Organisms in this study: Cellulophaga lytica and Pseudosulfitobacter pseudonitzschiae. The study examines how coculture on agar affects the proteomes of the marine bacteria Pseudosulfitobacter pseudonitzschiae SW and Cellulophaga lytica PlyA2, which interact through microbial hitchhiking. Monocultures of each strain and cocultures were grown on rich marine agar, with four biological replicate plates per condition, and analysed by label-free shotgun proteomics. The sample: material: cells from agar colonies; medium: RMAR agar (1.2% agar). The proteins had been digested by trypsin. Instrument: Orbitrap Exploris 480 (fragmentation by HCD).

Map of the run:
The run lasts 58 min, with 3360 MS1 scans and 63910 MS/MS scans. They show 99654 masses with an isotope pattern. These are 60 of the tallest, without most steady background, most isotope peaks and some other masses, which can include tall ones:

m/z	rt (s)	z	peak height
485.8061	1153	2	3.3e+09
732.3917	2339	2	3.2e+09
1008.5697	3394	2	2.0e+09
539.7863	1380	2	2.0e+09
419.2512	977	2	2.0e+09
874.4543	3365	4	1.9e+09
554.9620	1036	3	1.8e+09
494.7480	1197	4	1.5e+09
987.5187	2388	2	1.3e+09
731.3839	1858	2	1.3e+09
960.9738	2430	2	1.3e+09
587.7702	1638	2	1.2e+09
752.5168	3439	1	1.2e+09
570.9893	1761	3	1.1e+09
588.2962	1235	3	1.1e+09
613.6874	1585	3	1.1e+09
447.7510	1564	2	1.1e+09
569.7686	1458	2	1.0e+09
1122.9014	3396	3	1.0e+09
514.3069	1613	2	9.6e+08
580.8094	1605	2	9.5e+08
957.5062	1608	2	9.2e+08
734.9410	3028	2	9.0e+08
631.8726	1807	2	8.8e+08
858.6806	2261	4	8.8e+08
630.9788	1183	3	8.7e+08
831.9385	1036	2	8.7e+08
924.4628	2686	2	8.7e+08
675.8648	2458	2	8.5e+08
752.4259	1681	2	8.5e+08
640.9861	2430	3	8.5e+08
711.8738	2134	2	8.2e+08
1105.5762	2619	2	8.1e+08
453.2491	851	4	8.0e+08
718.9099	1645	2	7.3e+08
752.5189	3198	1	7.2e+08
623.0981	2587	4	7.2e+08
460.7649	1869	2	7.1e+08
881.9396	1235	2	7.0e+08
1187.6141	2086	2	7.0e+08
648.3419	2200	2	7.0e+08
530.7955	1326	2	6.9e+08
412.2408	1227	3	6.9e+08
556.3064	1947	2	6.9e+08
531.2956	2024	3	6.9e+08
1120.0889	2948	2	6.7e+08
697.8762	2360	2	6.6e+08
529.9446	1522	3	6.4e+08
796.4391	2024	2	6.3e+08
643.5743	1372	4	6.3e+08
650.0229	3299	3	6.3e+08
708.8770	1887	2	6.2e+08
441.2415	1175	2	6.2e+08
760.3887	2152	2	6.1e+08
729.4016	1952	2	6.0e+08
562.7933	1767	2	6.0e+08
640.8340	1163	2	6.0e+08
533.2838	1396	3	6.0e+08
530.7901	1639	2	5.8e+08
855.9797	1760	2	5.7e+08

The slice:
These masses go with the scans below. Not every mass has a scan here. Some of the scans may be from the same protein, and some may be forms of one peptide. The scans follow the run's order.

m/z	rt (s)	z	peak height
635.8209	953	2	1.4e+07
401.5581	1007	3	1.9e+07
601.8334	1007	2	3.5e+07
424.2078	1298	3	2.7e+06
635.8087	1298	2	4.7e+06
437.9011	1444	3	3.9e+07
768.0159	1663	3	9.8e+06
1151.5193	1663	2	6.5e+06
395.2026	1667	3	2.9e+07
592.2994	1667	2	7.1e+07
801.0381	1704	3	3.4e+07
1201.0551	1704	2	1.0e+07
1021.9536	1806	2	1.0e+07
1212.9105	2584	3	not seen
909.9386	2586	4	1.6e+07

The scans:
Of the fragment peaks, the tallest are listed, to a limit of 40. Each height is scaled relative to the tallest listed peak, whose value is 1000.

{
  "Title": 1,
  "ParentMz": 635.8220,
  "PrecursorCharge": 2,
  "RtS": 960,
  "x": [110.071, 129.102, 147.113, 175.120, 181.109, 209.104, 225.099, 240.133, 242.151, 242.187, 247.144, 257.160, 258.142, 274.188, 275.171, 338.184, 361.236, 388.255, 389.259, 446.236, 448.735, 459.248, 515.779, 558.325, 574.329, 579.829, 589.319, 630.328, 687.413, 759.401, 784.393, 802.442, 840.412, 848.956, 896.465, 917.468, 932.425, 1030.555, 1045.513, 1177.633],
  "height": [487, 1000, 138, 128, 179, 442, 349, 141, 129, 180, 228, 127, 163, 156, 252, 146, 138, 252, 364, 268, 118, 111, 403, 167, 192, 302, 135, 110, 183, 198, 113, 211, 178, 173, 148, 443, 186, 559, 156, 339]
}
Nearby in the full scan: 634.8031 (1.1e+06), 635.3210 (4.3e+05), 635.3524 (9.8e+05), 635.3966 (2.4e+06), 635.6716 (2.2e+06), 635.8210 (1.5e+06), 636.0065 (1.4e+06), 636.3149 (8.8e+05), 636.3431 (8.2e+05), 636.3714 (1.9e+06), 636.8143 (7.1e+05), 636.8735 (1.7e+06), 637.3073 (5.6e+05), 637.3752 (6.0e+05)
Ranking:
1) SPFVSEEYKGK | tentative
Interpreted peaks: y1+ 147.11 | y7+ 840.41 | y1-H2O+ 129.10
Further peaks fit a co-eluting peptide: LKIDDIKPSSR, 2+, precursor 636.37. Ions: y1+ 175.12 | b2+ 242.19 | y4+ 446.24 | y5+ 574.33 | y6+ 687.41 | y7+ 802.44 | y8+ 917.47 | y9+ 1030.56

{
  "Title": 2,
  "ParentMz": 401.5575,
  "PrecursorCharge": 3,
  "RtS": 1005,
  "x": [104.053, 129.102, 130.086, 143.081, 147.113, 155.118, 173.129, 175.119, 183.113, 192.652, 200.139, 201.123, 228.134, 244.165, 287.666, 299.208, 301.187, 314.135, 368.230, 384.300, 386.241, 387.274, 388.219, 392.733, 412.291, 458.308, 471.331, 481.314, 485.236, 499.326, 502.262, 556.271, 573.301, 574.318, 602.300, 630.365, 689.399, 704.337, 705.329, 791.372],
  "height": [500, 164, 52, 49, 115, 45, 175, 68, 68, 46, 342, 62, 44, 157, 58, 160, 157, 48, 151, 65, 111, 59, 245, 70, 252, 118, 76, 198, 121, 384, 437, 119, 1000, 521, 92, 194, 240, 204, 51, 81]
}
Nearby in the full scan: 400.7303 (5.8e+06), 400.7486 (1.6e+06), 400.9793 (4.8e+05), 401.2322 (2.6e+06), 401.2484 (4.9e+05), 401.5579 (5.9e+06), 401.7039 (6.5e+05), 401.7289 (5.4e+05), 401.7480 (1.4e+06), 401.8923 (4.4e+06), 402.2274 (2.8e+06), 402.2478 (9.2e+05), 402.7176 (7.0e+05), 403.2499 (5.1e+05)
Ranking:
1) KGIISMANSGPK | confident
Interpreted peaks: y1+ 147.11 | y2+ 244.17 | y3+ 301.19 | y4+ 388.22 | y5+ 502.26 | y6+ 573.30 | y7+ 704.34 | y8+ 791.37 | b3+ 299.21 | b4+ 412.29 | b5+ 499.33 | b6+ 630.37 | y1-H2O+ 129.10 | y1-NH3+ 130.09 | y5-NH3+ 485.24 | y6-NH3+ 556.27 | b5-H2O+ 481.31 | a4+ 384.30 | a5+ 471.33 | internal-IS-CO 173.13 | internal-IS-H2O 183.11 | internal-IS 201.12 | imm M 104.05

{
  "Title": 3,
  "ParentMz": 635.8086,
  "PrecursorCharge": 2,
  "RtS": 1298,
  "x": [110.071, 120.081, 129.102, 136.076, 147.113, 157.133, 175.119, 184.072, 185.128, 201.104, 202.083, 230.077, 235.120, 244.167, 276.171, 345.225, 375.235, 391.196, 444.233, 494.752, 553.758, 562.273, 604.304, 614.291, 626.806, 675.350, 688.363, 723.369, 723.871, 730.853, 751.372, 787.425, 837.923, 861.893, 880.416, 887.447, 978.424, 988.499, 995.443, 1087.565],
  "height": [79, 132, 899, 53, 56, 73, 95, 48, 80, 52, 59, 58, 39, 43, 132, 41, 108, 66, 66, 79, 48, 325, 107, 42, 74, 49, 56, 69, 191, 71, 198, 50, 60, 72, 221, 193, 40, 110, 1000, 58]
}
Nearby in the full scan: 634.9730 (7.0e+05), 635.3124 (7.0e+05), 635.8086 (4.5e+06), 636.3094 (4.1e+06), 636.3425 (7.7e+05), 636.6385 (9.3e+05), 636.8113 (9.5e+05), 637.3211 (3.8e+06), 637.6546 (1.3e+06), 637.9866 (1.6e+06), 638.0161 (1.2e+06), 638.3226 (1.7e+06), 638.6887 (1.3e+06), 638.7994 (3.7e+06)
Ranking:
1) FKDEFNDSLR | confident
Interpreted peaks: y1+ 175.12 | y3+ 375.24 | y5+ 604.30 | y6+ 751.37 | y7+ 880.42 | y8+ 995.44 | y9++ 562.27 | b2+ 276.17 | b3+ 391.20 | y8-NH3+ 978.42 | y9-NH3++ 553.76 | p-H2O++ 626.81 | internal-ND-CO 202.08 | internal-ND 230.08 | imm F 120.08

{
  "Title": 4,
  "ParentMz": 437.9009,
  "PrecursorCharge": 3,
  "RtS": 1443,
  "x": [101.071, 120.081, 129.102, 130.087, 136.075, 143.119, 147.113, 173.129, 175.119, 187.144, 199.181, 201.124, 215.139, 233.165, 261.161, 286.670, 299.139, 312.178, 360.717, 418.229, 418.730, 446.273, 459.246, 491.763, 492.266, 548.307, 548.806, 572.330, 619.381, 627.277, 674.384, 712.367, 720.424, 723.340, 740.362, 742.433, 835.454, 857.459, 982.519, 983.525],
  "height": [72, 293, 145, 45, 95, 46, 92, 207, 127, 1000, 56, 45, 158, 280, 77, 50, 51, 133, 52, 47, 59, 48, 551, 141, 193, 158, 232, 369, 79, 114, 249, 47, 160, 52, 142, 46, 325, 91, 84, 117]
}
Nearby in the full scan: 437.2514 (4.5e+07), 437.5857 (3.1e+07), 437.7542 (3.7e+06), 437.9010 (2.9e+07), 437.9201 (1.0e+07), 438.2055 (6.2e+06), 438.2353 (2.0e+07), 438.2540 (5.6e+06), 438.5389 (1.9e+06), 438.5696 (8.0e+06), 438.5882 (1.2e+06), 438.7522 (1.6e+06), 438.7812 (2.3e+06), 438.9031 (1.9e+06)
Ranking:
1) KYYDGIIFHR | confident
Interpreted peaks: y1+ 175.12 | y2+ 312.18 | y3+ 459.25 | y4+ 572.33 | y4++ 286.67 | y6+ 742.43 | y7+ 857.46 | b5+ 627.28 | b6+ 740.36 | b6-NH3+ 723.34 | a6+ 712.37 | imm F 120.08 | imm Y 136.08
Further peaks fit a co-eluting peptide: TILFDTGKSSIK, 3+, precursor 437.25. Ions: y1+ 147.11 | b2+ 215.14 | y6+ 619.38 | y7+ 720.42 | y8+ 835.45 | y9+ 982.52

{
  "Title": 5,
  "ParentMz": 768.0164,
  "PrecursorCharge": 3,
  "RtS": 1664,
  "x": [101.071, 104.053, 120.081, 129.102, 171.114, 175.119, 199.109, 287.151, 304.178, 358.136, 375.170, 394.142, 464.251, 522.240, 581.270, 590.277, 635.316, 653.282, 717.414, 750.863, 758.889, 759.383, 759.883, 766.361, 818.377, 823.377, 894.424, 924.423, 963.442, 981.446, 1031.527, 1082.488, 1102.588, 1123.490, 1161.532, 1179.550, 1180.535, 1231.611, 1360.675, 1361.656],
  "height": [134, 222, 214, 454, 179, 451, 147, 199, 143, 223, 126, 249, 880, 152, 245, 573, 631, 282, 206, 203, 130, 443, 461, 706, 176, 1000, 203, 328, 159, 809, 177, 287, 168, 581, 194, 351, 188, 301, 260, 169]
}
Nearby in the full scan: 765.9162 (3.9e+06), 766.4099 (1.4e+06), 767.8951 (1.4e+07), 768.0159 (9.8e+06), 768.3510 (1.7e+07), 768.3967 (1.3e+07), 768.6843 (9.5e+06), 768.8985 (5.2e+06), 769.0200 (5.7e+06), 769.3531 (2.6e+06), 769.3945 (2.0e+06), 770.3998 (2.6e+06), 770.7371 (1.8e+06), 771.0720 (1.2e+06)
Ranking:
1) MKDFMIQGGDPTGTGMGNPGYK | confident
Interpreted peaks: y4+ 464.25 | y6+ 635.32 | y8+ 823.38 | y9+ 924.42 | y10+ 981.45 | y11+ 1082.49 | y12+ 1179.55 | y12++ 590.28 | b3+ 375.17 | b4+ 522.24 | b5+ 653.28 | b6+ 766.36 | b7+ 894.42 | b10+ 1123.49 | y1-H2O+ 129.10 | y10-H2O+ 963.44 | y12-H2O+ 1161.53 | y12-H2O++ 581.27 | internal-PT-CO 171.11 | internal-PT 199.11 | internal-QGGD 358.14 | internal-DFM 394.14 | imm Q 101.07 | imm M 104.05 | imm F 120.08

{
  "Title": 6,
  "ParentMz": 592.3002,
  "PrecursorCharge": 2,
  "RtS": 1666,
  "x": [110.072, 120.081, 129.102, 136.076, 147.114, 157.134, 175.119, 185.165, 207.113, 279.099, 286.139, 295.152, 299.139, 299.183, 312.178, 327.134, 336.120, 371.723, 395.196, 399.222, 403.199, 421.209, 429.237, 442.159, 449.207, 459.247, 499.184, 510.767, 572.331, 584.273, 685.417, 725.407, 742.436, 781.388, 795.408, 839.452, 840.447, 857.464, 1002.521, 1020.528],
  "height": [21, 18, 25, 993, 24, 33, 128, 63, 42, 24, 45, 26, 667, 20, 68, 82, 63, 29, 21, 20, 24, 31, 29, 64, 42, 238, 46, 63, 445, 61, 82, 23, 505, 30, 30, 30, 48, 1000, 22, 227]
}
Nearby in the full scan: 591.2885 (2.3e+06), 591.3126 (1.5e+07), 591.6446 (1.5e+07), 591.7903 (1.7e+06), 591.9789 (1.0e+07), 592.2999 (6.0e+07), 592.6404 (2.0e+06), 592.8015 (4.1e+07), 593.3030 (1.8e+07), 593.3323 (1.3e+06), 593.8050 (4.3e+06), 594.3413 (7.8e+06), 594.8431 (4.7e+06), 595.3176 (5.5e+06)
Relative to scan 4, this peptide measures about 128.10 Da lighter. Shared peaks include that scan's y1+, y2+, y3+, y4+, y6+ and y7+. Shifted by that mass: that scan's b5+ to 499.18 (b4+ here).
Ranking:
1) YYDGIIFHR | confident
Interpreted peaks: y1+ 175.12 | y2+ 312.18 | y3+ 459.25 | y4+ 572.33 | y5+ 685.42 | y6+ 742.44 | y6++ 371.72 | y7+ 857.46 | y7++ 429.24 | y8+ 1020.53 | y8++ 510.77 | b2+ 327.13 | b3+ 442.16 | b4+ 499.18 | y2-NH3+ 295.15 | y6-NH3+ 725.41 | y7-H2O+ 839.45 | y8-H2O+ 1002.52 | a2+ 299.14 | internal-YD 279.10 | internal-DGI 286.14 | internal-YDG 336.12 | internal-DGII 399.22 | internal-YDGI 449.21 | imm H 110.07 | imm F 120.08 | imm Y 136.08

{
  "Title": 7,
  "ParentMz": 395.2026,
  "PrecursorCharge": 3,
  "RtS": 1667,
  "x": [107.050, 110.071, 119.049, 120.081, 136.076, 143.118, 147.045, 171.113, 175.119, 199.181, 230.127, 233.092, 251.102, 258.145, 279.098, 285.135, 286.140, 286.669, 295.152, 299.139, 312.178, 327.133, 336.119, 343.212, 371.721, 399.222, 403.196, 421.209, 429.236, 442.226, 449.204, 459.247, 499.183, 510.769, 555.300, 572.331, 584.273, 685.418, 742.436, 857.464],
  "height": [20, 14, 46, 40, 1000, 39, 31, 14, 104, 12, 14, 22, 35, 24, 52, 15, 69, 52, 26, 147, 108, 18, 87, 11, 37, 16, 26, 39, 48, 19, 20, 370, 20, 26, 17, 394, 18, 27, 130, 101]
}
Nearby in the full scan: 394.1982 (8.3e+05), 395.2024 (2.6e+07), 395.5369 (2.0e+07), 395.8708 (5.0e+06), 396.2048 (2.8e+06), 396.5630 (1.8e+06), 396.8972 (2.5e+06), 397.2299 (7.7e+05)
Same neutral mass as scan 6, at another charge and at about the same time. Shared peaks include that scan's y3+, y4+, y5+, y6+, y6++, y7+, y7++ and y8++.
Ranking:
1) YYDGIIFHR | confident
Interpreted peaks: y1+ 175.12 | y2+ 312.18 | y3+ 459.25 | y3++ 230.13 | y4+ 572.33 | y4++ 286.67 | y5+ 685.42 | y5++ 343.21 | y6+ 742.44 | y6++ 371.72 | y7+ 857.46 | y7++ 429.24 | y8++ 510.77 | b2+ 327.13 | b4+ 499.18 | y2-NH3+ 295.15 | y4-NH3+ 555.30 | a2+ 299.14 | internal-GI-CO 143.12 | internal-GI 171.11 | internal-YD-CO 251.10 | internal-YD 279.10 | internal-FH 285.14 | internal-DGI 286.14 | internal-YDG 336.12 | internal-DGII 399.22 | internal-YDGI 449.20 | imm H 110.07 | imm F 120.08 | imm Y 136.08

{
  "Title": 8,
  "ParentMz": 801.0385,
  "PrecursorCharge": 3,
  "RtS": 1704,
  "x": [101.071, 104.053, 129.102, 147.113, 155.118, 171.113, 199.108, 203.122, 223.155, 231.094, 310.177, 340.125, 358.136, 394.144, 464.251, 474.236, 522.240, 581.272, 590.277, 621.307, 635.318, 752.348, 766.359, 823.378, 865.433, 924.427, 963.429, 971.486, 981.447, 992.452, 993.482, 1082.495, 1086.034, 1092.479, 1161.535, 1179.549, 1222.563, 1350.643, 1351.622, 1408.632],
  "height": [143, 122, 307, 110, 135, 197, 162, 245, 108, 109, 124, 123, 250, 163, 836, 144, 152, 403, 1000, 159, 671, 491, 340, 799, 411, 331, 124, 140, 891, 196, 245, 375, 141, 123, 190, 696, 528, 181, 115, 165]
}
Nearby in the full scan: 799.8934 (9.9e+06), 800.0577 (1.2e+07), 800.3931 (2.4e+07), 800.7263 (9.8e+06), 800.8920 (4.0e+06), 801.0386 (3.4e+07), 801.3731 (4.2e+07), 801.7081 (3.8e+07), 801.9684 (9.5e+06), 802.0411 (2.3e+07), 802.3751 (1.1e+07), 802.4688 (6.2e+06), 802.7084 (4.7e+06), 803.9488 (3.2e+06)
Compared with scan 5, this peptide measures about 99.07 Da heavier. The peaks in common include scan 5's y4+, y6+, y8+, y9+, y10+, y11+, y12+ and y12++. Shifted by that mass: scan 5's b3+ to 474.24 (b4+ here), b4+ to 621.31 (b5+ here), b5+ to 752.35 (b6+ here), b6+ to 865.43 (b7+ here), b7+ to 993.48 (b8+ here).
Ranking:
1) VMKDFMIQGGDPTGTGMGNPGYK | confident
Interpreted peaks: y1+ 147.11 | y2+ 310.18 | y4+ 464.25 | y6+ 635.32 | y7+ 766.36 | y8+ 823.38 | y9+ 924.43 | y10+ 981.45 | y11+ 1082.50 | y12+ 1179.55 | y12++ 590.28 | b4+ 474.24 | b5+ 621.31 | b6+ 752.35 | b7+ 865.43 | b8+ 993.48 | b11+ 1222.56 | y1-H2O+ 129.10 | y10-H2O+ 963.43 | y12-H2O+ 1161.54 | y12-H2O++ 581.27 | a2+ 203.12 | internal-PT-CO 171.11 | internal-PT 199.11 | internal-QGGD 358.14 | internal-DFM 394.14 | internal-MKDF 522.24 | imm Q 101.07 | imm M 104.05

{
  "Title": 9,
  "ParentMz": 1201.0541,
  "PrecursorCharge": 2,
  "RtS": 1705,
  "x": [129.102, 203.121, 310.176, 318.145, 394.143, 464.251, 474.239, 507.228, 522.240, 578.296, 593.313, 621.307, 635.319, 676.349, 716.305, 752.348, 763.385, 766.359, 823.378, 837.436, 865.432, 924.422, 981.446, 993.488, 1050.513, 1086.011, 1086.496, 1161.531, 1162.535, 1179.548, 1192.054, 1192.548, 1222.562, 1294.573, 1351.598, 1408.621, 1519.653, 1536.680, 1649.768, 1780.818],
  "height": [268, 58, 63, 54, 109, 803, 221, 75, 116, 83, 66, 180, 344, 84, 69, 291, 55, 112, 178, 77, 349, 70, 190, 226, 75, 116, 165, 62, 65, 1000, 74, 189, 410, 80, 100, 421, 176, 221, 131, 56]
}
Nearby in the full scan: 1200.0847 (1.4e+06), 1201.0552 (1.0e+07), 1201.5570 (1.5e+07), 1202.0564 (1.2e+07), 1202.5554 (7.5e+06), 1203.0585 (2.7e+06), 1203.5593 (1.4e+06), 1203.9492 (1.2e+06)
The same neutral mass as scan 8, at another charge and at about the same time. The peaks in common include that scan's y2+, y4+, y6+, y7+, y8+, y9+, y10+ and y12+.
Ranking:
1) VMKDFMIQGGDPTGTGMGNPGYK | confident
Interpreted peaks: y2+ 310.18 | y4+ 464.25 | y5+ 578.30 | y6+ 635.32 | y7+ 766.36 | y8+ 823.38 | y9+ 924.42 | y10+ 981.45 | y12+ 1179.55 | y13+ 1294.57 | y14+ 1351.60 | y15+ 1408.62 | y16+ 1536.68 | y17+ 1649.77 | y18+ 1780.82 | y21++ 1086.01 | b4+ 474.24 | b5+ 621.31 | b6+ 752.35 | b7+ 865.43 | b8+ 993.49 | b9+ 1050.51 | b11+ 1222.56 | y1-H2O+ 129.10 | y12-H2O+ 1161.53 | y16-NH3+ 1519.65 | a2+ 203.12 | a5+ 593.31 | a7+ 837.44 | p-H2O++ 1192.05 | p-NH3++ 1192.55 | internal-PGY 318.15 | internal-DFM 394.14 | internal-DFMI 507.23 | internal-MKDF 522.24 | y12-H2O+ iso1 1162.54

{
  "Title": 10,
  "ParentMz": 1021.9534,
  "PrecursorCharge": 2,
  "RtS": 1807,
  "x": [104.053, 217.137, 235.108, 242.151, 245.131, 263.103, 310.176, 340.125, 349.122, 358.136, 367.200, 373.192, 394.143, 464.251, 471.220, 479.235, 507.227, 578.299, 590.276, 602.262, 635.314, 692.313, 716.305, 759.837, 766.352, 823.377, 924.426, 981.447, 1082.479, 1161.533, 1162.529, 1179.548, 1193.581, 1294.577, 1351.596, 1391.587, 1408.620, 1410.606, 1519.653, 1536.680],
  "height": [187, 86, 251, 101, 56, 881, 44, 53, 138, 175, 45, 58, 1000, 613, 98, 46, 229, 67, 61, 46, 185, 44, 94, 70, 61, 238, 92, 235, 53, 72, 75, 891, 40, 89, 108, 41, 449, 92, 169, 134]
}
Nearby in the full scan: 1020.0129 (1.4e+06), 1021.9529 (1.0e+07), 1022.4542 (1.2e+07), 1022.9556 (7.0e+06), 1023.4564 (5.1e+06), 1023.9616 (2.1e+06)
Against scan 5, the neutral mass is about 259.14 Da lighter. Recurring here: that scan's y4+, y6+, y8+, y9+, y10+, y12+ and y12++. Moved by the same mass: scan 5's b4+ to 263.10 (b2+ here), b5+ to 394.14 (b3+ here), b6+ to 507.23 (b4+ here).
Ranking:
1) DFMIQGGDPTGTGMGNPGYK | confident
Interpreted peaks: y2+ 310.18 | y3+ 367.20 | y4+ 464.25 | y5+ 578.30 | y6+ 635.31 | y7+ 766.35 | y8+ 823.38 | y9+ 924.43 | y10+ 981.45 | y12+ 1179.55 | y12++ 590.28 | y13+ 1294.58 | y14+ 1351.60 | y15+ 1408.62 | y16+ 1536.68 | b2+ 263.10 | b3+ 394.14 | b4+ 507.23 | b6+ 692.31 | y12-H2O+ 1161.53 | y12-NH3+ 1162.53 | y16-NH3+ 1519.65 | y16-H2O++ 759.84 | a2+ 235.11 | a4+ 479.24 | internal-MI-CO 217.14 | internal-IQ 242.15 | internal-MI 245.13 | internal-QGGD 358.14 | internal-MIQ 373.19 | imm M 104.05

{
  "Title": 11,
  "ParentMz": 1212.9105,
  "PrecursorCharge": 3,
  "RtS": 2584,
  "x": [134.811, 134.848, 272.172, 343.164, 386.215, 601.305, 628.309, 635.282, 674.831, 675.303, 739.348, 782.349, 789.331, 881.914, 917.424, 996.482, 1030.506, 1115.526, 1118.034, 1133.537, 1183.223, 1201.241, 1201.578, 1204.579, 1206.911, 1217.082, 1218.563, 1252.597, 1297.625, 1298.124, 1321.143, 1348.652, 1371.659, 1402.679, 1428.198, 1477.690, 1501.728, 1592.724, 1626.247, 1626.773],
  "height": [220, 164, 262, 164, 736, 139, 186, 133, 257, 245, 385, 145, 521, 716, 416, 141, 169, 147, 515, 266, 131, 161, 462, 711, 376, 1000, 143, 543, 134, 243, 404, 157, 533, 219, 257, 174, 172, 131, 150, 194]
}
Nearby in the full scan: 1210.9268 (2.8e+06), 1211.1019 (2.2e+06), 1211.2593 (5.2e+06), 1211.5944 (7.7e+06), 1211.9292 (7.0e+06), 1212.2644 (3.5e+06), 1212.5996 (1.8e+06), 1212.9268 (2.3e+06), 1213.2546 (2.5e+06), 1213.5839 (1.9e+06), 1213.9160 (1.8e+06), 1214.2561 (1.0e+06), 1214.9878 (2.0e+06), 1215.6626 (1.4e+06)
Ranking:
1) TNGSQFFITHAPTPFLDGLDEFGNLKNC[+71.0371]DNPR | fairly confident
Interpreted peaks: y2+ 272.17 | y3+ 386.22 | y6+ 789.33 | y7+ 917.42 | y8+ 1030.51 | y10+ 1201.58 | y11+ 1348.65 | y11++ 674.83 | y12+ 1477.69 | y12++ 739.35 | y13+ 1592.72 | y15++ 881.91 | y19++ 1118.03 | y21++ 1217.08 | y22++ 1252.60 | y23++ 1321.14 | y24++ 1371.66 | y25++ 1428.20 | y26++ 1501.73 | b6+ 635.28 | b7+ 782.35 | b9+ 996.48 | b10+ 1133.54 | b11+ 1204.58 | b13+ 1402.68 | b29++ 1626.25 | b10-H2O+ 1115.53 | p-H2O+++ 1206.91

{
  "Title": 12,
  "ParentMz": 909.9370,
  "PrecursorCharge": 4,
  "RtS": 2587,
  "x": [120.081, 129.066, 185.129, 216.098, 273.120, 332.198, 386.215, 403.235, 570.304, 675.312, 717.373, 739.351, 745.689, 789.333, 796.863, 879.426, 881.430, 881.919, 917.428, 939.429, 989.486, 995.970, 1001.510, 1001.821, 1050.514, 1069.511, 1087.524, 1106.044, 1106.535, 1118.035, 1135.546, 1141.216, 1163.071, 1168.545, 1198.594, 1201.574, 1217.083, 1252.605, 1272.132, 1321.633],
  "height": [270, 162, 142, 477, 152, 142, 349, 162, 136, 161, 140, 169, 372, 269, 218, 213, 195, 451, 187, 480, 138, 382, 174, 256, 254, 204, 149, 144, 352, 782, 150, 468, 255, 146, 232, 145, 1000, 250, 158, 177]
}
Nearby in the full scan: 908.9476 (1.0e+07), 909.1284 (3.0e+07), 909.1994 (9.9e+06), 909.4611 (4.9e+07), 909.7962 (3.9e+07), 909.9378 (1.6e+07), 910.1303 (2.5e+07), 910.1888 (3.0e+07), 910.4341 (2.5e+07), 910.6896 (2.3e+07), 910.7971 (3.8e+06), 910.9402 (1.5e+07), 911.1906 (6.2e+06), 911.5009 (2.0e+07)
Same neutral mass as scan 11, in a different charge state and at about the same time. The peaks in common include scan 11's y6+, y7+, y10+, y12++, y15++, y19++, y21++ and y22++.
Ranking:
1) TNGSQFFITHAPTPFLDGLDEFGNLKNC[+71.0371]DNPR | fairly confident
Interpreted peaks: y3+ 386.22 | y6+ 789.33 | y7+ 917.43 | y10+ 1201.57 | y12++ 739.35 | y13++ 796.86 | y15++ 881.92 | y16++ 939.43 | y17++ 995.97 | y18++ 1069.51 | y19++ 1118.04 | y19+++ 745.69 | y20++ 1168.55 | y21++ 1217.08 | y22++ 1252.61 | y27+++ 1050.51 | y30+++ 1141.22 | b2+ 216.10 | b3+ 273.12 | imm F 120.08

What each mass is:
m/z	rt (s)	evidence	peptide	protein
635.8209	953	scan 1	SPFVSEEYKGK (uncertain)	peptidylprolyl isomerase (F0RH65), if the peptide is right
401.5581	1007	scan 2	KGIISMANSGPK	peptidylprolyl isomerase (F0RH65)
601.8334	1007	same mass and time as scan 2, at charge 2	KGIISMANSGPK	peptidylprolyl isomerase (F0RH65)
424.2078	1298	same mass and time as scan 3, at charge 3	FKDEFNDSLR	peptidylprolyl isomerase (F0RH65)
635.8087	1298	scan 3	FKDEFNDSLR	peptidylprolyl isomerase (F0RH65)
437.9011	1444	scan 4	KYYDGIIFHR	peptidylprolyl isomerase (F0RH65)
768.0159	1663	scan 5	MKDFMIQGGDPTGTGMGNPGYK	peptidylprolyl isomerase (F0RH65)
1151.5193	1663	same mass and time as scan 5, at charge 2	MKDFMIQGGDPTGTGMGNPGYK	peptidylprolyl isomerase (F0RH65)
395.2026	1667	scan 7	YYDGIIFHR	peptidylprolyl isomerase (F0RH65)
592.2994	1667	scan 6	YYDGIIFHR	peptidylprolyl isomerase (F0RH65)
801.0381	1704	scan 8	VMKDFMIQGGDPTGTGMGNPGYK	peptidylprolyl isomerase (F0RH65)
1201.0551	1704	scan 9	VMKDFMIQGGDPTGTGMGNPGYK	peptidylprolyl isomerase (F0RH65)
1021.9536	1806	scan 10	DFMIQGGDPTGTGMGNPGYK	peptidylprolyl isomerase (F0RH65)
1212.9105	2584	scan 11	TNGSQFFITHAPTPFLDGLDEFGNLKNC[+71.0371]DNPR	peptidylprolyl isomerase (F0RH65)
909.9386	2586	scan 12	TNGSQFFITHAPTPFLDGLDEFGNLKNC[+71.0371]DNPR	peptidylprolyl isomerase (F0RH65)

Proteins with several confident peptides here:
- Scans 2, 3, 4, 5, 6, 7, 8, 9, 10, 11 and 12: 8 peptides of peptidylprolyl isomerase (Celly_0268, F0RH65). These scans cover residues 76-118 and 122-165 of its 391 residues. Scan 1 may belong here too.